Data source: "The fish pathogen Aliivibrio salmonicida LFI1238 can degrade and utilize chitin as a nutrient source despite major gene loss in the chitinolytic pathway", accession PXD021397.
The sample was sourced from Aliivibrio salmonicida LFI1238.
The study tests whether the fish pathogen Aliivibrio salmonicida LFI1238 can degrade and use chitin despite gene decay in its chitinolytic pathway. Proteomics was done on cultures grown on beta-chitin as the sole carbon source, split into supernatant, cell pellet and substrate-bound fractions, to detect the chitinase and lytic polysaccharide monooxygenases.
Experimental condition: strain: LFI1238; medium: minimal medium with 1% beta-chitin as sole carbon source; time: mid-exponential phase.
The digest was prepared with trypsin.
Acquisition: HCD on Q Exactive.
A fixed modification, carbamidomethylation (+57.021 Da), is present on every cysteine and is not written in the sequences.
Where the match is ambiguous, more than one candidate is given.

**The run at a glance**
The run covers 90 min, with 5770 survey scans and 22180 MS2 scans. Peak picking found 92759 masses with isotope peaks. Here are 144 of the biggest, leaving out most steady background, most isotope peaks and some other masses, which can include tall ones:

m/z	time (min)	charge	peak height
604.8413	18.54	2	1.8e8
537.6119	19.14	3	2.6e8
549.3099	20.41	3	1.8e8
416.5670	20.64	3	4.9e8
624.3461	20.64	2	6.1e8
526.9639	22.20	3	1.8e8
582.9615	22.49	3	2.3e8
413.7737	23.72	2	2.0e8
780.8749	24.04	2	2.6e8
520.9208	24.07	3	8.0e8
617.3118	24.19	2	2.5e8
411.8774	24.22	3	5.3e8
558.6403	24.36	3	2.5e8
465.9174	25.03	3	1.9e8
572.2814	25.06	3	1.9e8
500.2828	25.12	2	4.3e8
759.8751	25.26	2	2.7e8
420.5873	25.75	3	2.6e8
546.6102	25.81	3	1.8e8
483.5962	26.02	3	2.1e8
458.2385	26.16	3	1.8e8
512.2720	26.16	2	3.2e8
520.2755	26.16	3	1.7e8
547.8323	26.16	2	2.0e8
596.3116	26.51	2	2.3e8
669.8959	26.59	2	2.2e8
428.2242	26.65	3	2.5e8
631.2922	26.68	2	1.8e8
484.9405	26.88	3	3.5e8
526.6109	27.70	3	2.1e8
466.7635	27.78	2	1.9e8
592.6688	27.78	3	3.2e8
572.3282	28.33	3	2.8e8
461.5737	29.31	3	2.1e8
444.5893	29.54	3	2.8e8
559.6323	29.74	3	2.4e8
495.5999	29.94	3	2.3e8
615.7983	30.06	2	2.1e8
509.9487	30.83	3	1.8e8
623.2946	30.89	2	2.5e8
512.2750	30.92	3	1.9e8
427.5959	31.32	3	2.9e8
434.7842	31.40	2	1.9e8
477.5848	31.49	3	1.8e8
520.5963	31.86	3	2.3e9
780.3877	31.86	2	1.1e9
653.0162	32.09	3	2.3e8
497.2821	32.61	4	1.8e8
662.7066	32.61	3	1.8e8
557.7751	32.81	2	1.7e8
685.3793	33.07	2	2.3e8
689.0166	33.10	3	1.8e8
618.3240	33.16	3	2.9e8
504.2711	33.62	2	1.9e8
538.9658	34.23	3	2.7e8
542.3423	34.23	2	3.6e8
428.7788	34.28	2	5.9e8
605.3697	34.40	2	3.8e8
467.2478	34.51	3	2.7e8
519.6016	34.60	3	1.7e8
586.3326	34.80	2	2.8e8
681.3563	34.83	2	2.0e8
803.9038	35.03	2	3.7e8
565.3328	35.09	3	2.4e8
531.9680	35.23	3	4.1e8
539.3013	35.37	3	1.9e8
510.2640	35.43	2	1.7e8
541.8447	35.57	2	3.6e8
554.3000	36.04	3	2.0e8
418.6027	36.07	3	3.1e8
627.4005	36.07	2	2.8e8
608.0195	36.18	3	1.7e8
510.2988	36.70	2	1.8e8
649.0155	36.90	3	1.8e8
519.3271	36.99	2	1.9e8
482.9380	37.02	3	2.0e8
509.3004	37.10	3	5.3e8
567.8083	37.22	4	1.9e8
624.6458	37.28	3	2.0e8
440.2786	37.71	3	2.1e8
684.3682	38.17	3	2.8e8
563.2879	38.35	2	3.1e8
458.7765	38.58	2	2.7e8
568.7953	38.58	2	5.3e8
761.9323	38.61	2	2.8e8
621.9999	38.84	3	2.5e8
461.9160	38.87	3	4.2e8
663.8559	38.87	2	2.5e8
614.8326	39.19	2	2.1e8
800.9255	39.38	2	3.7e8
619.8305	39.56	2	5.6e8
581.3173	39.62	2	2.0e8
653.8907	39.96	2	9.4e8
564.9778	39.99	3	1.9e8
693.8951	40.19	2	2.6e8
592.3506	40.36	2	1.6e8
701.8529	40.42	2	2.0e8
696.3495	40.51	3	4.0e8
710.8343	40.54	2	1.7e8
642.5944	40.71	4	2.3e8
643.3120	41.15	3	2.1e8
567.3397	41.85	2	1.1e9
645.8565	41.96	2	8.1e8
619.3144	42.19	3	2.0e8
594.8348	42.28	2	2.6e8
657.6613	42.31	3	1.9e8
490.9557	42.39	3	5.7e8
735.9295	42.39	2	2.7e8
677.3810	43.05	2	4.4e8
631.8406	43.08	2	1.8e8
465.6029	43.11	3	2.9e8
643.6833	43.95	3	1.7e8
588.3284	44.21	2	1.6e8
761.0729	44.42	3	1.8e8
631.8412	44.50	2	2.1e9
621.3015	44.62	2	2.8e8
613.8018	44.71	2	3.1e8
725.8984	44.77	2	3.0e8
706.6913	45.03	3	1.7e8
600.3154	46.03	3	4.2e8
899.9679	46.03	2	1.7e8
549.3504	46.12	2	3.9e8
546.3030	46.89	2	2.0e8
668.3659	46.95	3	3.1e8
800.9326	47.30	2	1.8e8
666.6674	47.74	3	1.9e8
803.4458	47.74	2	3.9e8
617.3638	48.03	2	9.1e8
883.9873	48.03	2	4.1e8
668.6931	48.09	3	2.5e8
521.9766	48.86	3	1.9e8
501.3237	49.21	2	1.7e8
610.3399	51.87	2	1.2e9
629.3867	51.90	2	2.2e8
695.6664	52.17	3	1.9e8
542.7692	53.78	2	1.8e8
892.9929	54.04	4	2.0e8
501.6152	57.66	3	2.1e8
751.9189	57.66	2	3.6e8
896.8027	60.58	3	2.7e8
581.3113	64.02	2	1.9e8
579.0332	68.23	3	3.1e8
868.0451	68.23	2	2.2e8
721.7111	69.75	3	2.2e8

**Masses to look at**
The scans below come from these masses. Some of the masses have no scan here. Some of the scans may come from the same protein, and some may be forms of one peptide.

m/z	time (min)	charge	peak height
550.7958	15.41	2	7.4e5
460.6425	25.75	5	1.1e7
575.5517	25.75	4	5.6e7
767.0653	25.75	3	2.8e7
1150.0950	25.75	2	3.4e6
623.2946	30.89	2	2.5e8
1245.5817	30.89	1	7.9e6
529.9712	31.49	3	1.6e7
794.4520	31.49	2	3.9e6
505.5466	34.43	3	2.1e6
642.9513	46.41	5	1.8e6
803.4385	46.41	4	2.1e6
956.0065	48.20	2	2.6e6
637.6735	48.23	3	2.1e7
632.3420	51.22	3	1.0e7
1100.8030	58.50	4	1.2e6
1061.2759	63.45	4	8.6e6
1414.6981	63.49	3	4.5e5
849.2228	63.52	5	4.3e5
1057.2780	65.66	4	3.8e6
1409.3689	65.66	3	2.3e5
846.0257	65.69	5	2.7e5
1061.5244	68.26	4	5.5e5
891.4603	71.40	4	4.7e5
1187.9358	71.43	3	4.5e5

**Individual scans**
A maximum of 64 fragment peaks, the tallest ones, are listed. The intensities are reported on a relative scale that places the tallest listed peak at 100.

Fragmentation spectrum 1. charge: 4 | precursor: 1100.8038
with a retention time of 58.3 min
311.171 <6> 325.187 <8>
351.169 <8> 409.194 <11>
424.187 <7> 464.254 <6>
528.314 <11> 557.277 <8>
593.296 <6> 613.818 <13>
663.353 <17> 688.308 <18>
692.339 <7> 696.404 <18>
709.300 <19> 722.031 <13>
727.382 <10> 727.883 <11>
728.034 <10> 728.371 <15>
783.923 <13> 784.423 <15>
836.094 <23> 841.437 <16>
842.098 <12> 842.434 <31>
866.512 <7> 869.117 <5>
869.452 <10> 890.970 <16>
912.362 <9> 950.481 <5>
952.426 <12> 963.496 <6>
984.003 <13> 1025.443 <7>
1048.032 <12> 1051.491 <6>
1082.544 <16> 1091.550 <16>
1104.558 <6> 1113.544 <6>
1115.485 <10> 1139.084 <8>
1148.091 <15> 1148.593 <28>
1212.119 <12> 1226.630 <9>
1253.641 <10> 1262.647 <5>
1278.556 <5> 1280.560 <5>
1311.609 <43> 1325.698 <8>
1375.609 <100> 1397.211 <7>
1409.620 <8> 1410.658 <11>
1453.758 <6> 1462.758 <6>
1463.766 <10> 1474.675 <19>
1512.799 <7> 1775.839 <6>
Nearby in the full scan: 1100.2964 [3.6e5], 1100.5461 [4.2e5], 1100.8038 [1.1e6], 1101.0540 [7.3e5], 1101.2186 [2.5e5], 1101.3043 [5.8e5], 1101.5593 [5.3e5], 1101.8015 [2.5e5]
Interpreted peaks:
- y3, 351.169
- y4, 464.254
- y5, 593.296
- y8, 952.426
- y9, 1115.485
- y10, 1278.556
- y11, 1375.609
- y11²⁺, 688.308
- y12, 1474.675
- y15, 1775.839
- b3, 409.194
- b6, 709.300
- b8, 950.481
- b9, 1113.544
- b9²⁺, 557.277
- b10, 1226.630
- b10²⁺, 613.818
- b11, 1325.698
- b11²⁺, 663.353
- b12, 1453.758
- b12²⁺, 727.382
- b13²⁺, 783.923
- b14²⁺, 841.437
- b15²⁺, 890.970
- b17²⁺, 984.003
- b18²⁺, 1048.032
- b19²⁺, 1091.550
- b19³⁺, 728.034
- b20²⁺, 1148.091
- b21²⁺, 1212.119
- b22²⁺, 1262.647
- b22³⁺, 842.098
- b26²⁺, 1462.758
- y9-CH4SO, 1051.491
- y11-CH4SO, 1311.609
- b19-H2O²⁺, 1082.544
- b20-H2O²⁺, 1139.084
- b22-H2O²⁺, 1253.641
- b25-H2O²⁺, 1397.211
- internal-PYY, 424.187
- b12²⁺+i, 727.883
- b19³⁺+i, 728.371
- b13²⁺+i, 784.423
- b22³⁺+i, 842.434
- b20²⁺+i, 1148.593
Potential peptides:
- RHDNADKLYIVQIDVGEQSLQTVTSLVPYYTEEELM(ox)GK at M+2 (high)

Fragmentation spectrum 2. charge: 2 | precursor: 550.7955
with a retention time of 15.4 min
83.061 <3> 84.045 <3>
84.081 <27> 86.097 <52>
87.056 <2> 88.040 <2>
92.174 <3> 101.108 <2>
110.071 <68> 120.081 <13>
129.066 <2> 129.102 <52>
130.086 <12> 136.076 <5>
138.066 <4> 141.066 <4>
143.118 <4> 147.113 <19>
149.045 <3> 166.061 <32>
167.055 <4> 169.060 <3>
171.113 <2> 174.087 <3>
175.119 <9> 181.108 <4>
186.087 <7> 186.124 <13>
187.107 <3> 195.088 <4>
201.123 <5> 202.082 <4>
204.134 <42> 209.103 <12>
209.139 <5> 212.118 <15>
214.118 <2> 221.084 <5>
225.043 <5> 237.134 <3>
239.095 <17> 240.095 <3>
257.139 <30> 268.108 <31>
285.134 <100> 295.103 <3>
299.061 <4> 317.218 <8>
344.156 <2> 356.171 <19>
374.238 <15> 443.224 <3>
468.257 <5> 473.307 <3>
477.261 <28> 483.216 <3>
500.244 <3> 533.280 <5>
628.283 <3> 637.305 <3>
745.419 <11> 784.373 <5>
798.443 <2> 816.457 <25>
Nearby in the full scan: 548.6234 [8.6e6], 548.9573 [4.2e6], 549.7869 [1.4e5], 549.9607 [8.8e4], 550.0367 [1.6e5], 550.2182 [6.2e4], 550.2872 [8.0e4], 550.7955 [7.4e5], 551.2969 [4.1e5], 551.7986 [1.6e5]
Interpreted peaks:
- y1, 147.113
- y2, 204.134
- y3, 317.218
- y4, 374.238
- y5, 473.307
- y8, 745.419
- y9, 816.457
- y10²⁺, 477.261
- b2, 285.134
- b3, 356.171
- b6, 628.283
- b8, 784.373
- y1-H2O, 129.102
- y1-NH3, 130.086
- y2-H2O, 186.124
- y2-NH3, 187.107
- y9-H2O, 798.443
- y10-H2O²⁺, 468.257
- a2, 257.139
- internal-AG, 129.066
- internal-GI-CO, 143.118
- internal-GI, 171.113
- internal-HA-CO, 181.108
- internal-HA, 209.103
- internal-NV, 214.118
- internal-AGTN, 344.156
- immonium K-NH3, 84.081
- immonium L/I, 86.097
- immonium N, 87.056
- immonium K, 101.108
- immonium H, 110.071
- immonium F, 120.081
Potential peptides:
- FHAGTNVGIGK (high)

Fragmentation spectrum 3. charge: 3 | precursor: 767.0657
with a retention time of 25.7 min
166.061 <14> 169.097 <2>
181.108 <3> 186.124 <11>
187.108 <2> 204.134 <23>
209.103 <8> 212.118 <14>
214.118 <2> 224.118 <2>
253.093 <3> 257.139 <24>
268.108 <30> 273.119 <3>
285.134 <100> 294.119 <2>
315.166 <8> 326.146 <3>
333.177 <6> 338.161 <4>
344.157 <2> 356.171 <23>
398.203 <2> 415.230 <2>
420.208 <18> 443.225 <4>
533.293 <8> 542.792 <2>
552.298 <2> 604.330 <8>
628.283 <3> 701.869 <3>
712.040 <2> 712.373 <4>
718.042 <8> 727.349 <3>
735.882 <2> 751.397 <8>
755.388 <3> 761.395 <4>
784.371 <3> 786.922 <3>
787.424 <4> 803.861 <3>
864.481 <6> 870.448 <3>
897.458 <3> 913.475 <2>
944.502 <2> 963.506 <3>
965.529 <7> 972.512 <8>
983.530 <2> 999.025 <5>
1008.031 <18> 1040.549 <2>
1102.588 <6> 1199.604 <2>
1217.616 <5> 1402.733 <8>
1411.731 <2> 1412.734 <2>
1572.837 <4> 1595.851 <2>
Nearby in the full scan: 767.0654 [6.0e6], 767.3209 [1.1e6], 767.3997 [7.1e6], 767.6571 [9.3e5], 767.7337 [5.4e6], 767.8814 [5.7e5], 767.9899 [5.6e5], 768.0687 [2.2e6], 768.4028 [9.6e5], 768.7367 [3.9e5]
Compared with scan 2, the neutral mass is about 1198.60 Da heavier. Shared peaks include scan 2's b2, b3, b6, b8 and y2. Shifted by that mass: scan 2's y4 to 1572.837 (y15 here).
Interpreted peaks:
- y2, 204.134
- y3, 333.177
- y4, 420.208
- y5, 533.293
- y6, 604.330
- y7, 751.397
- y8, 864.481
- y9, 965.529
- y10, 1102.588
- y11, 1217.616
- y13, 1402.733
- y13²⁺, 701.869
- y15, 1572.837
- y15²⁺, 786.922
- y19²⁺, 972.512
- y20²⁺, 1008.031
- y21³⁺, 718.042
- b2, 285.134
- b3, 356.171
- b6, 628.283
- b7, 727.349
- b8, 784.371
- b9, 897.458
- y2-H2O, 186.124
- y2-NH3, 187.108
- y3-H2O, 315.166
- y10-H2O²⁺, 542.792
- y11-H2O, 1199.604
- y19-H2O²⁺, 963.506
- y20-H2O²⁺, 999.025
- b3-H2O, 338.161
- a2, 257.139
- precursor-NH3³⁺, 761.395
- internal-HA-CO, 181.108
- internal-HA, 209.103
- internal-NV, 214.118
- internal-DH, 253.093
- internal-GTN, 273.119
- internal-AGTN, 344.157
- y15²⁺+i, 787.424
Potential peptides:
- FHAGTNVGIGKDHTLFALSEGK (high)

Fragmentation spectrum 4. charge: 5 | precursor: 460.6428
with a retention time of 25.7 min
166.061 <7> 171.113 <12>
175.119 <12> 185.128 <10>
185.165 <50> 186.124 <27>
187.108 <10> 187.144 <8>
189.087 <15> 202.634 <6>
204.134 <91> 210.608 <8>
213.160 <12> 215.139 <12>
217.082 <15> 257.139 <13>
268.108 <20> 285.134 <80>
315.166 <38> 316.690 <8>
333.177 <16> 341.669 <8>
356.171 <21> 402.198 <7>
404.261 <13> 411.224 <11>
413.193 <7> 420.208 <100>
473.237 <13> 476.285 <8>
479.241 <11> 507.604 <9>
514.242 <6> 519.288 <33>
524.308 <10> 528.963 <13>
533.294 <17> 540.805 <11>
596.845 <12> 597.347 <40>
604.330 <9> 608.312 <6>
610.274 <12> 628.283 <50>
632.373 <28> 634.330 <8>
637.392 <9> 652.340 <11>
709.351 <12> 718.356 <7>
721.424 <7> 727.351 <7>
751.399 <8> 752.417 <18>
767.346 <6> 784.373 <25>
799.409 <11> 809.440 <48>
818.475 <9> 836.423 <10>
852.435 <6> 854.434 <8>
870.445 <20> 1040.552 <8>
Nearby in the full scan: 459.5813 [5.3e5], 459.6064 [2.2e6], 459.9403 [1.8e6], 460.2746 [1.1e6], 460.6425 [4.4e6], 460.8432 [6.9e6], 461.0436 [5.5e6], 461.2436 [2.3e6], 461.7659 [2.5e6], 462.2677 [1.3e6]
Same neutral mass as scan 3, in a different charge state and at about the same time. The peaks in common include that scan's b7, b8, y2, y3, y4, y5, y6 and y7.
Interpreted peaks:
- y2, 204.134
- y3, 333.177
- y4, 420.208
- y4²⁺, 210.608
- y5, 533.294
- y6, 604.330
- y7, 751.399
- b2, 285.134
- b3, 356.171
- b4, 413.193
- b5, 514.242
- b6, 628.283
- b7, 727.351
- b8, 784.373
- b14²⁺, 718.356
- b14³⁺, 479.241
- y2-H2O, 186.124
- y2-NH3, 187.108
- y3-H2O, 315.166
- y4-H2O, 402.198
- b6-H2O, 610.274
- b8-NH3, 767.346
- a2, 257.139
- internal-GI, 171.113
- internal-AL, 185.128
- internal-TL-CO, 187.144
- internal-SE-CO, 189.087
- internal-TL, 215.139
- internal-SE, 217.082
Potential peptides:
- FHAGTNVGIGKDHTLFALSEGK (high)

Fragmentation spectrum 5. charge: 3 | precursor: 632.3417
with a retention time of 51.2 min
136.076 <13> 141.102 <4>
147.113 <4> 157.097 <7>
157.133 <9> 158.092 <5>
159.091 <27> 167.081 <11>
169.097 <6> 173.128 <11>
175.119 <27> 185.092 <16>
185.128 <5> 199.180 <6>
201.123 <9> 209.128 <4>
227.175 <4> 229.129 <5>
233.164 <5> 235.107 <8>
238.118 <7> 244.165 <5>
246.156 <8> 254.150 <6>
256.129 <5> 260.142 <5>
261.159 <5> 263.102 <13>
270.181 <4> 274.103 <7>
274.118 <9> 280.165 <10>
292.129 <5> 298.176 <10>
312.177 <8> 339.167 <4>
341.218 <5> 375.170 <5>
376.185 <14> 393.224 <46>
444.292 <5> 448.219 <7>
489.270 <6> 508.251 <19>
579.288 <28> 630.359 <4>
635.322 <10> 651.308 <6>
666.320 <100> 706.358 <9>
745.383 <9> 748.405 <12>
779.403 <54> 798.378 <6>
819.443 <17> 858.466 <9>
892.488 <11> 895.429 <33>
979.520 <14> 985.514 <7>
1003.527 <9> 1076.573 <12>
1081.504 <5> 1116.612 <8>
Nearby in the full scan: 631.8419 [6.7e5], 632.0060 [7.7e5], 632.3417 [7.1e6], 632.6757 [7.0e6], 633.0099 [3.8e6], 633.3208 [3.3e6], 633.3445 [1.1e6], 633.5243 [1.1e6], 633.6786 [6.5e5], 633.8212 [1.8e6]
Interpreted peaks:
- y1, 175.119
- y2, 246.156
- y3, 393.224
- y4, 508.251
- y5, 579.288
- y6, 666.320
- y7, 779.403
- y8, 892.488
- y9, 979.520
- y10, 1076.573
- b2, 260.142
- b3, 375.170
- b5, 635.322
- b6, 748.405
- b7, 819.443
- b9, 1003.527
- b10, 1116.612
- y1-NH3, 158.092
- y2-NH3, 229.129
- b9-H2O, 985.514
- internal-AP-CO, 141.102
- internal-PS-CO, 157.097
- internal-IA-CO, 157.133
- internal-PS-H2O, 167.081
- internal-AP, 169.097
- internal-SI-CO, 173.128
- internal-PS, 185.092
- internal-IA, 185.128
- internal-LI-CO, 199.180
- internal-SI, 201.123
- internal-LI, 227.175
- internal-FL-CO, 233.164
- internal-DF-CO, 235.107
- internal-APS-H2O, 238.118
- internal-APS, 256.129
- internal-FL, 261.159
- internal-DF, 263.102
- internal-SAD, 274.103
- internal-PSI-H2O, 280.165
- internal-PSI, 298.176
- internal-DFL, 376.185
- internal-DFLI, 489.270
Potential peptides:
- MKDFLIAPSILSADFAR (high)

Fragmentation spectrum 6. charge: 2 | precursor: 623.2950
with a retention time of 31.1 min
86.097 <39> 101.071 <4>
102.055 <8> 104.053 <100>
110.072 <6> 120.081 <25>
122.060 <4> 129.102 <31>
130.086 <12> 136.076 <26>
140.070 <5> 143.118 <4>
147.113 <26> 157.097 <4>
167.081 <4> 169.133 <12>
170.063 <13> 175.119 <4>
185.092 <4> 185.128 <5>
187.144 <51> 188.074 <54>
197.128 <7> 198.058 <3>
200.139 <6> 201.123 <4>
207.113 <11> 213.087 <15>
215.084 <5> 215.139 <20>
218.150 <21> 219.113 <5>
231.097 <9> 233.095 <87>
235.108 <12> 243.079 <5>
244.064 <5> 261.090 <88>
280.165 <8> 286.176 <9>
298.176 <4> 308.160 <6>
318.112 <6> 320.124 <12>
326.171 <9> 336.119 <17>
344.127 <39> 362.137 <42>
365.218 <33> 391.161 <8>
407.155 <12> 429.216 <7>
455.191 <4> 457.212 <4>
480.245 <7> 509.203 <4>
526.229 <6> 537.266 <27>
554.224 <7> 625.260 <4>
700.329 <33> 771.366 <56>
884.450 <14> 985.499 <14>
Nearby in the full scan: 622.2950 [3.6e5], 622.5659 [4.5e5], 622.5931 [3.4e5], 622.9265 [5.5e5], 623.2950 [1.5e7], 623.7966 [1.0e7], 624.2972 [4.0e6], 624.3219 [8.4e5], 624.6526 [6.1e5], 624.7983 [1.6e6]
Interpreted peaks:
- y1, 147.113
- y2, 218.150
- y3, 365.218
- y4, 480.245
- y5, 537.266
- y6, 700.329
- y7, 771.366
- y8, 884.450
- y9, 985.499
- b2, 261.090
- b3, 362.137
- y1-H2O, 129.102
- y1-NH3, 130.086
- y2-H2O, 200.139
- y2-NH3, 201.123
- b2-H2O, 243.079
- b3-H2O, 344.127
- b4-H2O, 457.212
- a2, 233.095
- internal-IA, 185.128
- internal-TI-CO, 187.144
- internal-TI-H2O, 197.128
- internal-AY-CO, 207.113
- internal-ET-H2O, 213.087
- internal-TI, 215.139
- internal-FA, 219.113
- internal-ET, 231.097
- internal-AY, 235.108
- internal-TIA, 286.176
- internal-GDF, 320.124
- internal-YGD, 336.119
- internal-GDFA, 391.161
- internal-AYGD, 407.155
- immonium L/I, 86.097
- immonium E, 102.055
- immonium M, 104.053
- immonium F, 120.081
- immonium Y, 136.076
Potential peptides:
- METIAYGDFAK (high)

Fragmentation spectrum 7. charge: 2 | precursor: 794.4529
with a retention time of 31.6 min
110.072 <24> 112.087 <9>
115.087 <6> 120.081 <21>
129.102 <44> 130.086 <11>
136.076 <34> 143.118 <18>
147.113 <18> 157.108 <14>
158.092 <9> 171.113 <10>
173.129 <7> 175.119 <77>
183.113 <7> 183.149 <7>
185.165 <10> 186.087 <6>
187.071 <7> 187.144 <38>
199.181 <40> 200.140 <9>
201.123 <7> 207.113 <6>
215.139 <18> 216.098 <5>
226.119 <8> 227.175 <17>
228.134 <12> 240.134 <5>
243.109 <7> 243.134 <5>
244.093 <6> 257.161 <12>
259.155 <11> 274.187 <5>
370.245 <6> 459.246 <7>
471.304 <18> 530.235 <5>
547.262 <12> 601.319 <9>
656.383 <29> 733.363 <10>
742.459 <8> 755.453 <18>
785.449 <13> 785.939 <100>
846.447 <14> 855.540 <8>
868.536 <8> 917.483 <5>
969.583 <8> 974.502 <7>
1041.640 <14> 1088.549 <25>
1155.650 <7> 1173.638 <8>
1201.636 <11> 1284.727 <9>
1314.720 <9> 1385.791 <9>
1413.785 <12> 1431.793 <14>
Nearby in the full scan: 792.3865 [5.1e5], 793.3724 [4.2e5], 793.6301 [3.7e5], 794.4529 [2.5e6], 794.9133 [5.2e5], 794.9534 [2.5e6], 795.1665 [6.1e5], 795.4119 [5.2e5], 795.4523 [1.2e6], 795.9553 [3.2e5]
Interpreted peaks:
- y1, 175.119
- y2, 274.187
- y7, 742.459
- y8, 855.540
- y10, 1041.640
- y13, 1284.727
- y14, 1431.793
- b5, 547.262
- b7, 733.363
- b8, 846.447
- b9, 917.483
- b9²⁺, 459.246
- b10, 974.502
- b11, 1088.549
- b12, 1201.636
- b12²⁺, 601.319
- b13, 1314.720
- b14, 1413.785
- y1-H2O, 157.108
- y1-NH3, 158.092
- y2-NH3, 257.161
- y3-NH3, 370.245
- b5-NH3, 530.235
- a12, 1173.638
- a14, 1385.791
- precursor-H2O²⁺, 785.449
- precursor-NH3²⁺, 785.939
- internal-GE, 187.071
- internal-II-CO, 199.181
- internal-NI-CO, 200.140
- internal-II, 227.175
- internal-NI, 228.134
- internal-AGN, 243.109
- internal-GGE, 244.093
- immonium R-NH3, 112.087
- immonium F, 120.081
Potential peptides:
- RFGGESVLAGNIIVR (high)

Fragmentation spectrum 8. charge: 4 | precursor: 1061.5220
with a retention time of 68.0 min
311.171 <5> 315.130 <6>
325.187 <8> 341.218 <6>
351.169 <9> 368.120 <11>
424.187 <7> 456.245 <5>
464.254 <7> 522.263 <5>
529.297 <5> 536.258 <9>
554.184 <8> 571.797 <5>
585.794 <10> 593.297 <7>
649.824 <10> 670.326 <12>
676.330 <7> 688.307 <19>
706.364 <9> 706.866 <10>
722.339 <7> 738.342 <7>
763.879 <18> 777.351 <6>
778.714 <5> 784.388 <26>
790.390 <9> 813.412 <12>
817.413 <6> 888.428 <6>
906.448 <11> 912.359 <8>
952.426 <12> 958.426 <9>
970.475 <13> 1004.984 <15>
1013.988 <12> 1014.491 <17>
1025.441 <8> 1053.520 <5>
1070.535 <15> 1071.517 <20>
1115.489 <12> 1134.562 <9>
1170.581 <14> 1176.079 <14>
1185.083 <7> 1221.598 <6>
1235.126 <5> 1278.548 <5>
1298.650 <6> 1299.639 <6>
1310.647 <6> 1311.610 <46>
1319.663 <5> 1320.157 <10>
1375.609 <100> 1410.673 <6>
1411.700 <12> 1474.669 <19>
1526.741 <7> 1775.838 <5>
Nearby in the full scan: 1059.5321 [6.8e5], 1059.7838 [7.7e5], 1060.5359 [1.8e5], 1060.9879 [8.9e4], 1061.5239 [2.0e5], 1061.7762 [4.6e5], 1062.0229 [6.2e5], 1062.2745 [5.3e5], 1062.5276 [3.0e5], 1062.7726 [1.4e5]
Interpreted peaks:
- y3, 351.169
- y4, 464.254
- y5, 593.297
- y6, 722.339
- y8, 952.426
- y9, 1115.489
- y10, 1278.548
- y11, 1375.609
- y11²⁺, 688.307
- y12, 1474.669
- y15, 1775.838
- y15²⁺, 888.428
- b3, 368.120
- b5, 554.184
- b8, 958.426
- b9, 1071.517
- b9²⁺, 536.258
- b10, 1170.581
- b10²⁺, 585.794
- b11, 1298.650
- b11²⁺, 649.824
- b12²⁺, 706.364
- b13, 1526.741
- b13²⁺, 763.879
- b14²⁺, 813.412
- b16²⁺, 906.448
- b17²⁺, 970.475
- b18²⁺, 1013.988
- b18³⁺, 676.330
- b19²⁺, 1070.535
- b20²⁺, 1134.562
- b21²⁺, 1185.083
- b21³⁺, 790.390
- y5-CH4SO, 529.297
- y11-CH4SO, 1311.610
- y12-CH4SO, 1410.673
- b7-H2O, 777.351
- b18-H2O²⁺, 1004.984
- b21-H2O²⁺, 1176.079
- b24-H2O²⁺, 1319.663
- b24-NH3²⁺, 1320.157
- internal-GEQ, 315.130
- internal-IVQ, 341.218
- internal-PYY, 424.187
- internal-VQID, 456.245
- b12²⁺+i, 706.866
- b18²⁺+i, 1014.491
Potential peptides:
- HDN(deam)ADKLYIVQIDVGEQSLQTVTSLVPYYTEEELM(ox)GK (fairly high)

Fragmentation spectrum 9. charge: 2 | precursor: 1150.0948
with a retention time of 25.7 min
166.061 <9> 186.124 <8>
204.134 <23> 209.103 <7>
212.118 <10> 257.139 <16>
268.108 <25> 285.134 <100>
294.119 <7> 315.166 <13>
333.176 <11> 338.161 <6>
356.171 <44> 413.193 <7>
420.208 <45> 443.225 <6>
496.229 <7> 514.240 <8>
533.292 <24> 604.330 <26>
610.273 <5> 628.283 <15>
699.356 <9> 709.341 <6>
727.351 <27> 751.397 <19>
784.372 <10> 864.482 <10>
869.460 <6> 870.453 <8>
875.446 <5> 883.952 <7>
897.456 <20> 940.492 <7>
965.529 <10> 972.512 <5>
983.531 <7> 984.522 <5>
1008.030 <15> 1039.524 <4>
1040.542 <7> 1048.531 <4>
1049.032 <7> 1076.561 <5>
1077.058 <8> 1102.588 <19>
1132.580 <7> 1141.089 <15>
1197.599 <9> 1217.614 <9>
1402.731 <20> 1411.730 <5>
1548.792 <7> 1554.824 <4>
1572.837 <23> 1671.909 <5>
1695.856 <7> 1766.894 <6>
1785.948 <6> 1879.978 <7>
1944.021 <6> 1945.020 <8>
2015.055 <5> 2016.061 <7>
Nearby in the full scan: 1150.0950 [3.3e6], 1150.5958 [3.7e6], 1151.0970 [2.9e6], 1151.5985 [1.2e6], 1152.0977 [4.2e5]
The same neutral mass as scan 3, in a different charge state and at about the same time. Recurring here: that scan's y8, y9, y10, y11, y13, y15, y19²⁺ and y20²⁺.
Interpreted peaks:
- y2, 204.134
- y3, 333.176
- y4, 420.208
- y5, 533.292
- y6, 604.330
- y7, 751.397
- y8, 864.482
- y9, 965.529
- y10, 1102.588
- y11, 1217.614
- y13, 1402.731
- y15, 1572.837
- y16, 1671.909
- y17, 1785.948
- y19, 1944.021
- y19²⁺, 972.512
- y20, 2015.055
- y20²⁺, 1008.030
- y21²⁺, 1076.561
- b2, 285.134
- b3, 356.171
- b4, 413.193
- b5, 514.240
- b6, 628.283
- b7, 727.351
- b8, 784.372
- b9, 897.456
- b12, 1197.599
- b15, 1548.792
- b16, 1695.856
- b17, 1766.894
- b17²⁺, 883.952
- b18, 1879.978
- b18²⁺, 940.492
- b20²⁺, 1048.531
- y2-H2O, 186.124
- y3-H2O, 315.166
- y15-H2O, 1554.824
- b3-H2O, 338.161
- b5-H2O, 496.229
- b6-H2O, 610.273
- b7-H2O, 709.341
- b17-NH3²⁺, 875.446
- b20-H2O²⁺, 1039.524
- a2, 257.139
- a7, 699.356
- a9, 869.460
- precursor-H2O²⁺, 1141.089
- internal-HA, 209.103
- b20²⁺+i, 1049.032
- y21²⁺+i, 1077.058
- y19+i, 1945.020
- y20+i, 2016.061
Potential peptides:
- FHAGTNVGIGKDHTLFALSEGK (high)

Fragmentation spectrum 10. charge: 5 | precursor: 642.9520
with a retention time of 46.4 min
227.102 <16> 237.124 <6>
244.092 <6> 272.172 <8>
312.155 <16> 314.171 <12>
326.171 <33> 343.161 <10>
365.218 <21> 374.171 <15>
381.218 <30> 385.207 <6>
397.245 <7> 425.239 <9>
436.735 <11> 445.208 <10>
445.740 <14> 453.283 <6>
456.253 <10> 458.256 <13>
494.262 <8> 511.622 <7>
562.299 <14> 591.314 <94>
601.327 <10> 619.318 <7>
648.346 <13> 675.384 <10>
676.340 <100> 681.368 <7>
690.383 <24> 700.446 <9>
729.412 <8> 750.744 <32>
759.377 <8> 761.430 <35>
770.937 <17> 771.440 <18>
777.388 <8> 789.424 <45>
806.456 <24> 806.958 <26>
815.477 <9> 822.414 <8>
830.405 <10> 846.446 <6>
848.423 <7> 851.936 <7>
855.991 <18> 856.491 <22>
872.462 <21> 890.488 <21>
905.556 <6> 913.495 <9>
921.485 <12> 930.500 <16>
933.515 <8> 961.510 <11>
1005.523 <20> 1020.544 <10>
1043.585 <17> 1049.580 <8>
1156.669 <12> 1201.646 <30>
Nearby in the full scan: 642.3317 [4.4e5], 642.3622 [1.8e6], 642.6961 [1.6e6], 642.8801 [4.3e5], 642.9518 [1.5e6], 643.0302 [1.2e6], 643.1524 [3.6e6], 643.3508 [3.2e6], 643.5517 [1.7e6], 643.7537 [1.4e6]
Interpreted peaks:
- y3, 365.218
- y4, 494.262
- y5, 591.314
- y6, 690.383
- y9, 1005.523
- y11, 1201.646
- y11²⁺, 601.327
- y16²⁺, 913.495
- y18²⁺, 1020.544
- y20³⁺, 750.744
- b4, 456.253
- b5, 619.318
- b6, 676.340
- b7, 789.424
- b8²⁺, 445.740
- b9, 961.510
- b8-H2O, 872.462
- b8-H2O²⁺, 436.735
- a6, 648.346
- a7, 761.430
- a9, 933.515
- internal-PE, 227.102
- internal-PVD, 312.155
- internal-PID, 326.171
- internal-PEF, 374.171
- internal-SIVP, 397.245
- internal-PIDV, 425.239
- internal-PEFA, 445.208
- internal-PIDVH, 562.299
- internal-PIDVHL, 675.384
Potential peptides:
- ALRDYGITAPIDVHLM(ox)VKPVDSIVPEFAK (high)
Another precursor seems to contribute: DVVAGDVLLLDDGRVQLK/3 at m/z 642.36, with b3 314.171, b4 385.207, y6 700.446, y7 815.477, y8 930.500, y9 1043.585, y10 1156.669

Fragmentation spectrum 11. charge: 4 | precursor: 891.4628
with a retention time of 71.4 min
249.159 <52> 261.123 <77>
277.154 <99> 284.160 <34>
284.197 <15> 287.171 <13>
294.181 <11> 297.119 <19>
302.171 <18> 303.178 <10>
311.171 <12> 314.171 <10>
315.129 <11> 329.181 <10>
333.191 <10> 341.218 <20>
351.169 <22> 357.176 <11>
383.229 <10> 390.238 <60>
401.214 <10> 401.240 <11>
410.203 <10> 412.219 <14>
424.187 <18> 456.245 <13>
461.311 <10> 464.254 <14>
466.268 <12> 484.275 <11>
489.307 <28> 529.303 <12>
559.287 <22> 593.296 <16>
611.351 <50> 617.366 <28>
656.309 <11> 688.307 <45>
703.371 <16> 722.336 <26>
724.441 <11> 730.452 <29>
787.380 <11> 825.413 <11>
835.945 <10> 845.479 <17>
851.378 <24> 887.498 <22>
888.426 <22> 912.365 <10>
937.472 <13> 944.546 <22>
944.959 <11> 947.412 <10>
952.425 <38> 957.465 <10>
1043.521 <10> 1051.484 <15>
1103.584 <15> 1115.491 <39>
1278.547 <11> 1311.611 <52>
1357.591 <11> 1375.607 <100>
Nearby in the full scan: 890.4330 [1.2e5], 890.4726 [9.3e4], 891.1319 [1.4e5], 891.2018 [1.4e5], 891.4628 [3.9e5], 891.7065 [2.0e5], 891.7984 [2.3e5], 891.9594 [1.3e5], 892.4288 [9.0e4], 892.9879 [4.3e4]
Interpreted peaks:
- y3, 351.169
- y4, 464.254
- y5, 593.296
- y6, 722.336
- y7, 851.378
- y8, 952.425
- y9, 1115.491
- y10, 1278.547
- y11, 1375.607
- y11²⁺, 688.307
- y15²⁺, 888.426
- b2, 277.154
- b3, 390.238
- b4, 489.307
- b5, 617.366
- b6, 730.452
- b7, 845.479
- b8, 944.546
- y3-CH4SO, 287.171
- y7-CH4SO, 787.380
- y11-CH4SO, 1311.611
- y11-H2O, 1357.591
- y11-CH4SO²⁺, 656.309
- a2, 249.159
- a4, 461.311
- internal-PY, 261.123
- internal-TVT-H2O, 284.160
- internal-GEQ-H2O, 297.119
- internal-TVT, 302.171
- internal-QSL-H2O, 311.171
- internal-GEQ, 315.129
- internal-QSL, 329.181
- internal-IVQ, 341.218
- internal-QID, 357.176
- internal-VTSL, 401.240
- internal-PYY, 424.187
- internal-VQID, 456.245
Potential peptides:
- LYIVQIDVGEQSLQTVTSLVPYYTEEELM(ox)GK at M+1 (fairly high)

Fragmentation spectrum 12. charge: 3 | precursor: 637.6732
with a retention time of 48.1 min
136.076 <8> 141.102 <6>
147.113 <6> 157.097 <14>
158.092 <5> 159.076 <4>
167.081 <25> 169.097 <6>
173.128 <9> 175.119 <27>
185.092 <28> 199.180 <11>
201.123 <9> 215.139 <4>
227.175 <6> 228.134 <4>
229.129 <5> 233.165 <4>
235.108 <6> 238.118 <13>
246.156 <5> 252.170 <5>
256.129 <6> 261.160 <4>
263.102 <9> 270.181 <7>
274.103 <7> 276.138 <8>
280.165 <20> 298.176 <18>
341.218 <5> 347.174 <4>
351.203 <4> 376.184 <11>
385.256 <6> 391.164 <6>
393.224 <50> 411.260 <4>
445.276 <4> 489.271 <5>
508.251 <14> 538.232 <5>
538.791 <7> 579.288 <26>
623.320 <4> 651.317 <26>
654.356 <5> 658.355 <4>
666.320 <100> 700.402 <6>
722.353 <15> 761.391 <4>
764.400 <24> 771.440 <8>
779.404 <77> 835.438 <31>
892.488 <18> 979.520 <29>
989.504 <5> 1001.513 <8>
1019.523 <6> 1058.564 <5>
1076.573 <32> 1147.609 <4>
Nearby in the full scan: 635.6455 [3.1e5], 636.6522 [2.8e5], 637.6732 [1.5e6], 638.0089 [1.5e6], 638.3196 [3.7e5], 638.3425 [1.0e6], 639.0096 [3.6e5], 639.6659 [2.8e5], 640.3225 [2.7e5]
Relative to scan 5, the neutral mass is about 15.99 Da heavier. The peaks in common include that scan's y3, y4, y5, y6, y7, y8, y9 and y10. Shifted by that mass: that scan's b2 to 276.138, b3 to 391.164, b5 to 651.317, b6 to 764.400, b7 to 835.438.
Interpreted peaks:
- y1, 175.119
- y2, 246.156
- y3, 393.224
- y4, 508.251
- y5, 579.288
- y6, 666.320
- y7, 779.404
- y8, 892.488
- y9, 979.520
- y10, 1076.573
- y10²⁺, 538.791
- y11, 1147.609
- b2, 276.138
- b3, 391.164
- b4, 538.232
- b5, 651.317
- b6, 764.400
- b7, 835.438
- b9, 1019.523
- y1-NH3, 158.092
- y2-NH3, 229.129
- y7-H2O, 761.391
- y10-H2O, 1058.564
- b6-CH4SO, 700.402
- b7-CH4SO, 771.440
- b9-H2O, 1001.513
- b12-NH3²⁺, 658.355
- a5, 623.320
- internal-AP-CO, 141.102
- internal-PS-CO, 157.097
- internal-SA, 159.076
- internal-PS-H2O, 167.081
- internal-AP, 169.097
- internal-SI-CO, 173.128
- internal-PS, 185.092
- internal-LI-CO, 199.180
- internal-SI, 201.123
- internal-LI, 227.175
- internal-FL-CO, 233.165
- internal-DF-CO, 235.108
- internal-APS-H2O, 238.118
- internal-APS, 256.129
- internal-FL, 261.160
- internal-DF, 263.102
- internal-SAD, 274.103
- internal-PSI-H2O, 280.165
- internal-PSI, 298.176
- internal-DFL, 376.184
- internal-PSIL, 411.260
- internal-DFLI, 489.271
Potential peptides:
- M(ox)KDFLIAPSILSADFAR (high)

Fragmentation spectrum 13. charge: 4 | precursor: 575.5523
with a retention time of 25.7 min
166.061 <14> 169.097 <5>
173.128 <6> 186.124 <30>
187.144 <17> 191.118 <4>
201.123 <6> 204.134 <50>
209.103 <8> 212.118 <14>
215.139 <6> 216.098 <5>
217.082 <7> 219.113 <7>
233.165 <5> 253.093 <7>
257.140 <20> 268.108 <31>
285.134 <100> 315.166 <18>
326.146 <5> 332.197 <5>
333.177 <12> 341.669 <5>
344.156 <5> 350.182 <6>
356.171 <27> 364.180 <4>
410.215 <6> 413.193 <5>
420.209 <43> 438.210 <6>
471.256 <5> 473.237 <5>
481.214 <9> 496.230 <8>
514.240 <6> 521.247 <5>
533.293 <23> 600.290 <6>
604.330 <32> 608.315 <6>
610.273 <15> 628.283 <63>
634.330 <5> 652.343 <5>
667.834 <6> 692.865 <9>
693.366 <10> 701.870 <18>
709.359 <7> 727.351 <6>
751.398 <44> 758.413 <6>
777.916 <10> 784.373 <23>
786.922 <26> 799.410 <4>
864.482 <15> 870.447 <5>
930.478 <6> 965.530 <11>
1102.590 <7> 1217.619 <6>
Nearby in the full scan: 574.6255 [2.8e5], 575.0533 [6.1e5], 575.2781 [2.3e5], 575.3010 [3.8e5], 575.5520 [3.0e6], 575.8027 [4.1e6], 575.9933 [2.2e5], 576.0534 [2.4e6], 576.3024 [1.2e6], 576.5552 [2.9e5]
Same neutral mass as scan 4, at another charge and at about the same time. Recurring here: that scan's b7, b8, y2, y3, y4, y5, y6 and y7.
Interpreted peaks:
- y2, 204.134
- y3, 333.177
- y4, 420.209
- y5, 533.293
- y6, 604.330
- y7, 751.398
- y8, 864.482
- y9, 965.530
- y10, 1102.590
- y11, 1217.619
- y13²⁺, 701.870
- y14²⁺, 758.413
- y15²⁺, 786.922
- b2, 285.134
- b3, 356.171
- b4, 413.193
- b5, 514.240
- b6, 628.283
- b7, 727.351
- b7²⁺, 364.180
- b8, 784.373
- b13²⁺, 667.834
- y2-H2O, 186.124
- y3-H2O, 315.166
- y13-H2O²⁺, 692.865
- y15-H2O²⁺, 777.916
- b5-H2O, 496.230
- b6-H2O, 610.273
- a2, 257.140
- a6, 600.290
- internal-LS-CO, 173.128
- internal-TL-CO, 187.144
- internal-FA-CO, 191.118
- internal-LS, 201.123
- internal-HA, 209.103
- internal-TL, 215.139
- internal-TN, 216.098
- internal-SE, 217.082
- internal-FA, 219.113
- internal-DH, 253.093
- internal-LFA, 332.197
- internal-AGTN, 344.156
- internal-GKDH, 438.210
- y13-H2O²⁺+i, 693.366
Potential peptides:
- FHAGTNVGIGKDHTLFALSEGK (high)

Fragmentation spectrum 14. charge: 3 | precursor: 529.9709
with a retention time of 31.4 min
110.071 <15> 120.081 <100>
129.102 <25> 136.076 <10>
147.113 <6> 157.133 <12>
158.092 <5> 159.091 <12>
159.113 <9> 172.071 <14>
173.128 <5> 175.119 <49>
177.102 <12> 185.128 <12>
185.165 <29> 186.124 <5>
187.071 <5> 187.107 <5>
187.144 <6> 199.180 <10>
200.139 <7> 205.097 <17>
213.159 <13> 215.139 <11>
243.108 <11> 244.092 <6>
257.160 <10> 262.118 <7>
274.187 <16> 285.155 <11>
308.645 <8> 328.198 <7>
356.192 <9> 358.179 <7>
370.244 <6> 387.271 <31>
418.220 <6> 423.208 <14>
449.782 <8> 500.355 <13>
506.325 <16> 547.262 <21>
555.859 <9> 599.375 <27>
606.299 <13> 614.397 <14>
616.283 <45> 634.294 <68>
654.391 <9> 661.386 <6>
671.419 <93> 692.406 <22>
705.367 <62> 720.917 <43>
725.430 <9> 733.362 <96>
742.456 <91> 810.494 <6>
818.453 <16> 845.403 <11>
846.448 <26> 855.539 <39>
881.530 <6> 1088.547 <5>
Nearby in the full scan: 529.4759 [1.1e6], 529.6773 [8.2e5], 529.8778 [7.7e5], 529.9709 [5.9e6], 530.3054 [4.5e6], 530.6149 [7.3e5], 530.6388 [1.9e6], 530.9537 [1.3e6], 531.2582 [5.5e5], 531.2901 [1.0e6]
Same neutral mass as scan 7, in a different charge state and at about the same time. Shared peaks include scan 7's b5, b7, b8, b11, y1, y2, y7 and y8.
Interpreted peaks:
- y1, 175.119
- y2, 274.187
- y3, 387.271
- y4, 500.355
- y5, 614.397
- y6, 671.419
- y7, 742.456
- y8, 855.539
- b4, 418.220
- b5, 547.262
- b6, 634.294
- b7, 733.362
- b8, 846.448
- b11, 1088.547
- y1-NH3, 158.092
- y2-NH3, 257.160
- y3-NH3, 370.244
- y6-NH3, 654.391
- y7-NH3, 725.430
- b6-H2O, 616.283
- b6-H2O²⁺, 308.645
- b7-H2O²⁺, 358.179
- a6, 606.299
- a7, 705.367
- a8, 818.453
- internal-LA-CO, 157.133
- internal-SV-CO, 159.113
- internal-GN, 172.071
- internal-FG-CO, 177.102
- internal-LA, 185.128
- internal-VL-CO, 185.165
- internal-GE, 187.071
- internal-SV, 187.107
- internal-FG, 205.097
- internal-VL, 213.159
- internal-AGN, 243.108
- internal-GGE, 244.092
- internal-FGG, 262.118
- internal-GNI, 285.155
- internal-LAGN, 356.192
- immonium F, 120.081
Potential peptides:
- RFGGESVLAGNIIVR (high)

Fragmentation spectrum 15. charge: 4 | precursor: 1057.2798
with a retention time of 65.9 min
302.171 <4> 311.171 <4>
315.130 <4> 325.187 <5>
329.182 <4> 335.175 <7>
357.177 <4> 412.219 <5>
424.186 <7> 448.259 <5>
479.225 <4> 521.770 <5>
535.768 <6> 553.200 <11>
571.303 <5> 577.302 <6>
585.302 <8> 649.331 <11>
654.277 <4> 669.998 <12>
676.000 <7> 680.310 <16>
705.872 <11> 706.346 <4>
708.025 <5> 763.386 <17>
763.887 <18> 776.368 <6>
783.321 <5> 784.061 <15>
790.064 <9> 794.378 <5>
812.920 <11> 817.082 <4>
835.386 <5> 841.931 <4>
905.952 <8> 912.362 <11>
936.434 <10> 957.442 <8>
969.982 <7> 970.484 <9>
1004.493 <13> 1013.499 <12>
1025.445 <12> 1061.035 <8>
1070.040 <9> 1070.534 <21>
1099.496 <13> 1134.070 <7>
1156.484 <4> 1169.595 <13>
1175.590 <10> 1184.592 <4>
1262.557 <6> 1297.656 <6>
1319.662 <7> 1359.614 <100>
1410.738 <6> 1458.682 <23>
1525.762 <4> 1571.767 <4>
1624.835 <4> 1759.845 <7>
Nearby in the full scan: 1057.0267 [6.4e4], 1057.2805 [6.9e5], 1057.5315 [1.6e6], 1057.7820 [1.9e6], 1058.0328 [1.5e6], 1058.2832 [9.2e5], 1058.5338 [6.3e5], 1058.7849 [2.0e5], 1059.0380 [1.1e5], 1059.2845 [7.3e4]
Interpreted peaks:
- y3, 335.175
- y4, 448.259
- y5, 577.302
- y6, 706.346
- y7, 835.386
- y8, 936.434
- y9, 1099.496
- y10, 1262.557
- y11, 1359.614
- y11²⁺, 680.310
- y12, 1458.682
- y13, 1571.767
- y15, 1759.845
- b5, 553.200
- b7, 794.378
- b8, 957.442
- b8²⁺, 479.225
- b9, 1070.534
- b9²⁺, 535.768
- b10, 1169.595
- b10²⁺, 585.302
- b11, 1297.656
- b11²⁺, 649.331
- b12, 1410.738
- b12²⁺, 705.872
- b13, 1525.762
- b13²⁺, 763.386
- b14, 1624.835
- b14²⁺, 812.920
- b16²⁺, 905.952
- b17²⁺, 969.982
- b18²⁺, 1013.499
- b18³⁺, 676.000
- b19²⁺, 1070.040
- b20²⁺, 1134.070
- b21²⁺, 1184.592
- b21³⁺, 790.064
- b7-H2O, 776.368
- b18-H2O²⁺, 1004.493
- b19-H2O²⁺, 1061.035
- b21-H2O²⁺, 1175.590
- b24-NH3²⁺, 1319.662
- internal-TVT, 302.171
- internal-QSL-H2O, 311.171
- internal-GEQ, 315.130
- internal-QSL, 329.182
- internal-QID, 357.177
- internal-PYY, 424.186
- internal-PYYTE, 654.277
- internal-PYYTEE, 783.321
- b13²⁺+i, 763.887
- b17²⁺+i, 970.484
Potential peptides:
- HDNADKLYIVQIDVGEQSLQTVTSLVPYYTEEELMGK (high)

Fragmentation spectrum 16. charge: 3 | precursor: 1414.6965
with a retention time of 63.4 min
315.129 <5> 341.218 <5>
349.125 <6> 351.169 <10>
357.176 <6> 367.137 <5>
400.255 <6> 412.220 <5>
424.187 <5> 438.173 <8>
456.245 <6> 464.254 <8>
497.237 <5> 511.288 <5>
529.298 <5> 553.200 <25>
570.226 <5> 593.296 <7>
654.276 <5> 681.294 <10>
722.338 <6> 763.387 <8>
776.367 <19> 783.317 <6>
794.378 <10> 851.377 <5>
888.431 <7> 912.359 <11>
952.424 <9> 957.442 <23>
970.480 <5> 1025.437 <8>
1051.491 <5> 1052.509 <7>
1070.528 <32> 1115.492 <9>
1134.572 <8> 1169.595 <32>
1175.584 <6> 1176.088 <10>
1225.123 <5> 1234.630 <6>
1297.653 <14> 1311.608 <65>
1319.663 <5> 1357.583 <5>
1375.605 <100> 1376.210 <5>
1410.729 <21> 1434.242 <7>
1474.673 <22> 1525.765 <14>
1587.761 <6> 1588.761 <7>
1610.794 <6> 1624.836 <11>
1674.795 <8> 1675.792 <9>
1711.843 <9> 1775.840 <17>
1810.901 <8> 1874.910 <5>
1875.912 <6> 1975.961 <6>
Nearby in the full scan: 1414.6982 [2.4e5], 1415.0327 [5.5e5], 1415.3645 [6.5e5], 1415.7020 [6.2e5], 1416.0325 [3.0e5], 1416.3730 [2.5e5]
Compared with scan 8, this peptide measures about 0.99 Da lighter. Recurring here: that scan's y5, y6, y8, y9, y11, y12, y15 and y15²⁺. Shifted by that mass: that scan's b3 to 367.137, b5 to 553.200, b8 to 957.442, b9 to 1070.528, b10 to 1169.595.
Interpreted peaks:
- y3, 351.169
- y4, 464.254
- y5, 593.296
- y6, 722.338
- y7, 851.377
- y8, 952.424
- y9, 1115.492
- y11, 1375.605
- y12, 1474.673
- y13, 1587.761
- y14, 1674.795
- y15, 1775.840
- y15²⁺, 888.431
- y16, 1874.910
- y17, 1975.961
- y18²⁺, 1052.509
- b3, 367.137
- b4, 438.173
- b5, 553.200
- b6, 681.294
- b7, 794.378
- b8, 957.442
- b9, 1070.528
- b10, 1169.595
- b11, 1297.653
- b12, 1410.729
- b13, 1525.765
- b13²⁺, 763.387
- b14, 1624.836
- b16, 1810.901
- b26²⁺, 1434.242
- y4-CH4SO, 400.255
- y5-CH4SO, 529.298
- y9-CH4SO, 1051.491
- y11-CH4SO, 1311.608
- y14-CH4SO, 1610.794
- y15-CH4SO, 1711.843
- b3-H2O, 349.125
- b7-H2O, 776.367
- b21-H2O²⁺, 1175.584
- b21-NH3²⁺, 1176.088
- b22-H2O²⁺, 1225.123
- b24-NH3²⁺, 1319.663
- internal-GEQ, 315.129
- internal-IVQ, 341.218
- internal-QID, 357.176
- internal-PYY, 424.187
- internal-VQID, 456.245
- internal-PYYTE, 654.276
- internal-PYYTEE, 783.317
- y13+i, 1588.761
- y14+i, 1675.792
- y16+i, 1875.912
Potential peptides:
- HDNADKLYIVQIDVGEQSLQTVTSLVPYYTEEELM(ox)GK (high)

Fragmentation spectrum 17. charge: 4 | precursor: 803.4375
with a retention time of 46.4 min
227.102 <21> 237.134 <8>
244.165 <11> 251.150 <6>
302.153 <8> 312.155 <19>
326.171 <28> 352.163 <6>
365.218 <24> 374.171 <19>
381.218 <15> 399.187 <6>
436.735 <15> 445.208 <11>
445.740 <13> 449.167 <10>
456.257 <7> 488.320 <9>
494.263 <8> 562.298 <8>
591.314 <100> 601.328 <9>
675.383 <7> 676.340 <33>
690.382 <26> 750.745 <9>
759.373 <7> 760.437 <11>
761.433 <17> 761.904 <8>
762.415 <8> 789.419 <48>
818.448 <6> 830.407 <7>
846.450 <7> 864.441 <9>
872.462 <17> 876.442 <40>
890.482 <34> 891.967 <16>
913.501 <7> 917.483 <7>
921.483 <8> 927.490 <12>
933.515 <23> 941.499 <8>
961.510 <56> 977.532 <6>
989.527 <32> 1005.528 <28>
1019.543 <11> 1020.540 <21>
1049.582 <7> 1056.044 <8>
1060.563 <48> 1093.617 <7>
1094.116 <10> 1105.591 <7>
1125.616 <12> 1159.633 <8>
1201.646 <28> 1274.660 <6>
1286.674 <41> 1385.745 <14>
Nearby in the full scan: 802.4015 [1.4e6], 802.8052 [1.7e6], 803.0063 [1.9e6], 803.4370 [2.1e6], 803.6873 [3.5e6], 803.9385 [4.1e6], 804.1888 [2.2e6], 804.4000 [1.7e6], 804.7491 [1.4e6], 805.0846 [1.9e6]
Same neutral mass as scan 10, in a different charge state and at about the same time. The peaks in common include scan 10's y5, y6, y9, y11, y11²⁺, y16²⁺, y18²⁺ and y20³⁺.
Interpreted peaks:
- y3, 365.218
- y4, 494.263
- y5, 591.314
- y6, 690.382
- y9, 1005.528
- y11, 1201.646
- y11²⁺, 601.328
- y16²⁺, 913.501
- y18²⁺, 1020.540
- y20²⁺, 1125.616
- y20³⁺, 750.745
- b4, 456.257
- b6, 676.340
- b7, 789.419
- b8²⁺, 445.740
- b9, 961.510
- b12, 1286.674
- b13, 1385.745
- b14²⁺, 761.904
- b15²⁺, 818.448
- b16²⁺, 891.967
- b17²⁺, 941.499
- y20-CH4SO²⁺, 1093.617
- b8-H2O, 872.462
- b8-H2O²⁺, 436.735
- a7, 761.433
- a9, 933.515
- internal-PE, 227.102
- internal-VH, 237.134
- internal-HL, 251.150
- internal-PVD, 312.155
- internal-PID, 326.171
- internal-DVH, 352.163
- internal-PEF, 374.171
- internal-PVDS, 399.187
- internal-PEFA, 445.208
- internal-PIDVH, 562.298
- internal-PIDVHL, 675.383
- y20-CH4SO²⁺+i, 1094.116
Potential peptides:
- ALRDYGITAPIDVHLM(ox)VKPVDSIVPEFAK (high)

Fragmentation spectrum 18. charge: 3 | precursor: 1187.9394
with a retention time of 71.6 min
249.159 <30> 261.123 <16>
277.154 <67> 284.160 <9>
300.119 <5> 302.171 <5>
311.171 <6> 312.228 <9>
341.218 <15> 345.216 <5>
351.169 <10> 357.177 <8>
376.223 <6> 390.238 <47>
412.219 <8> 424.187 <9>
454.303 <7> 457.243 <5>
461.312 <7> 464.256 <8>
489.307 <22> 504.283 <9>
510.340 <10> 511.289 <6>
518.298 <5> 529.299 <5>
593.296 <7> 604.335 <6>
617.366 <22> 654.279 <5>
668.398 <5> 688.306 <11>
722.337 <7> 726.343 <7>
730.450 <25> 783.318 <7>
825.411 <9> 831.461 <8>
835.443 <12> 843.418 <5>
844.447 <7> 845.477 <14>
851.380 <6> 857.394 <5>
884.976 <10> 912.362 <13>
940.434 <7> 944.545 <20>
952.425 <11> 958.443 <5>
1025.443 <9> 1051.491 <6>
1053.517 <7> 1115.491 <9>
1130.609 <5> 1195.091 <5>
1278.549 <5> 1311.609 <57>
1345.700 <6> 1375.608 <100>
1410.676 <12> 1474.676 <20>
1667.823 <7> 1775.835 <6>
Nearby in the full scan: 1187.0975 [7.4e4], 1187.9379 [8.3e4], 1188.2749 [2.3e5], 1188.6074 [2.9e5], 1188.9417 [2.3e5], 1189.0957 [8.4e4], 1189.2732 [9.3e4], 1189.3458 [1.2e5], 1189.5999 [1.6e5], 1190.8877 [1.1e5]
Relative to scan 16, this peptide measures about 680.27 Da lighter. Shared peaks include that scan's y5, y6, y7, y8, y9, y11, y12 and y15. Moved by the same mass: that scan's b12 to 730.450 (b6 here), b13 to 845.477 (b7 here), b14 to 944.545 (b8 here), b16 to 1130.609 (b10 here).
Interpreted peaks:
- y3, 351.169
- y4, 464.256
- y5, 593.296
- y6, 722.337
- y7, 851.380
- y8, 952.425
- y9, 1115.491
- y10, 1278.549
- y11, 1375.608
- y11²⁺, 688.306
- y12, 1474.676
- y15, 1775.835
- b2, 277.154
- b3, 390.238
- b4, 489.307
- b5, 617.366
- b6, 730.450
- b7, 845.477
- b8, 944.545
- b10, 1130.609
- b12, 1345.700
- y5-CH4SO, 529.299
- y9-CH4SO, 1051.491
- y11-CH4SO, 1311.609
- y12-CH4SO, 1410.676
- a2, 249.159
- a4, 461.312
- internal-PY, 261.123
- internal-TVT-H2O, 284.160
- internal-TVT, 302.171
- internal-IVQ, 341.218
- internal-QID, 357.177
- internal-YIV, 376.223
- internal-PYY, 424.187
- internal-IVQI, 454.303
- internal-QSLQ, 457.243
- internal-YIVQ, 504.283
- internal-PYYTE, 654.279
- internal-PYYTEE, 783.318
Potential peptides:
- LYIVQIDVGEQSLQTVTSLVPYYTEEELM(ox)GK (high)

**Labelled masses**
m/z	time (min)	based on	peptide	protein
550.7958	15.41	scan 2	FHAGTNVGIGK	rpmA
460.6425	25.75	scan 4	FHAGTNVGIGKDHTLFALSEGK	rpmA
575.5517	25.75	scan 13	FHAGTNVGIGKDHTLFALSEGK	rpmA
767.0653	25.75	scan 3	FHAGTNVGIGKDHTLFALSEGK	rpmA
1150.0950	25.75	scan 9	FHAGTNVGIGKDHTLFALSEGK	rpmA
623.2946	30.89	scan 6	METIAYGDFAK	tRNA-binding protein (B6ESR2)
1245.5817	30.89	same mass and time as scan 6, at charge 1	METIAYGDFAK	tRNA-binding protein (B6ESR2)
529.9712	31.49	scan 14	RFGGESVLAGNIIVR	rpmA
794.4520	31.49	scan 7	RFGGESVLAGNIIVR	rpmA
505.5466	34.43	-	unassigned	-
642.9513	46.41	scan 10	ALRDYGITAPIDVHLM(ox)VKPVDSIVPEFAK	rpe
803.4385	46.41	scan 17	ALRDYGITAPIDVHLM(ox)VKPVDSIVPEFAK	rpe
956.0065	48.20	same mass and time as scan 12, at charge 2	M(ox)KDFLIAPSILSADFAR	rpe
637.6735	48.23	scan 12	M(ox)KDFLIAPSILSADFAR	rpe
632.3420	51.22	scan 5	MKDFLIAPSILSADFAR	rpe
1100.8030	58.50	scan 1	RHDNADKLYIVQIDVGEQSLQTVTSLVPYYTEEELM(ox)GK at M+2	tRNA-binding protein (B6ESR2)
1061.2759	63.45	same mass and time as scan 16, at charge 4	HDNADKLYIVQIDVGEQSLQTVTSLVPYYTEEELM(ox)GK	tRNA-binding protein (B6ESR2)
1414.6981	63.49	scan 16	HDNADKLYIVQIDVGEQSLQTVTSLVPYYTEEELM(ox)GK	tRNA-binding protein (B6ESR2)
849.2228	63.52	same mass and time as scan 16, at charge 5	HDNADKLYIVQIDVGEQSLQTVTSLVPYYTEEELM(ox)GK	tRNA-binding protein (B6ESR2)
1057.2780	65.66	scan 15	HDNADKLYIVQIDVGEQSLQTVTSLVPYYTEEELMGK	tRNA-binding protein (B6ESR2)
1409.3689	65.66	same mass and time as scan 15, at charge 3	HDNADKLYIVQIDVGEQSLQTVTSLVPYYTEEELMGK	tRNA-binding protein (B6ESR2)
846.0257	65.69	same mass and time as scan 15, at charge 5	HDNADKLYIVQIDVGEQSLQTVTSLVPYYTEEELMGK	tRNA-binding protein (B6ESR2)
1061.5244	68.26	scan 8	HDN(deam)ADKLYIVQIDVGEQSLQTVTSLVPYYTEEELM(ox)GK	tRNA-binding protein (B6ESR2)
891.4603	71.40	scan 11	LYIVQIDVGEQSLQTVTSLVPYYTEEELM(ox)GK at M+1	tRNA-binding protein (B6ESR2)
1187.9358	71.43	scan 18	LYIVQIDVGEQSLQTVTSLVPYYTEEELM(ox)GK	tRNA-binding protein (B6ESR2)

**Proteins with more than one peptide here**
- Scans 1, 6, 8, 11, 15, 16 and 18: 4 peptides of tRNA-binding protein (VSAL_II1003, B6ESR2). These scans cover residues 1-11 and 24-61 of its 110 residues.
- Scans 2, 3, 4, 7, 9, 13 and 14: 3 peptides of Large ribosomal subunit protein bL27 (rpmA, B6EL42). These scans cover residues 25-39 and 45-66 of its 85 residues.
- Scans 5, 10, 12 and 17: 2 peptides of Ribulose-phosphate 3-epimerase (rpe, B6EM47). These scans cover residues 1-17 and 55-83 of its 225 residues.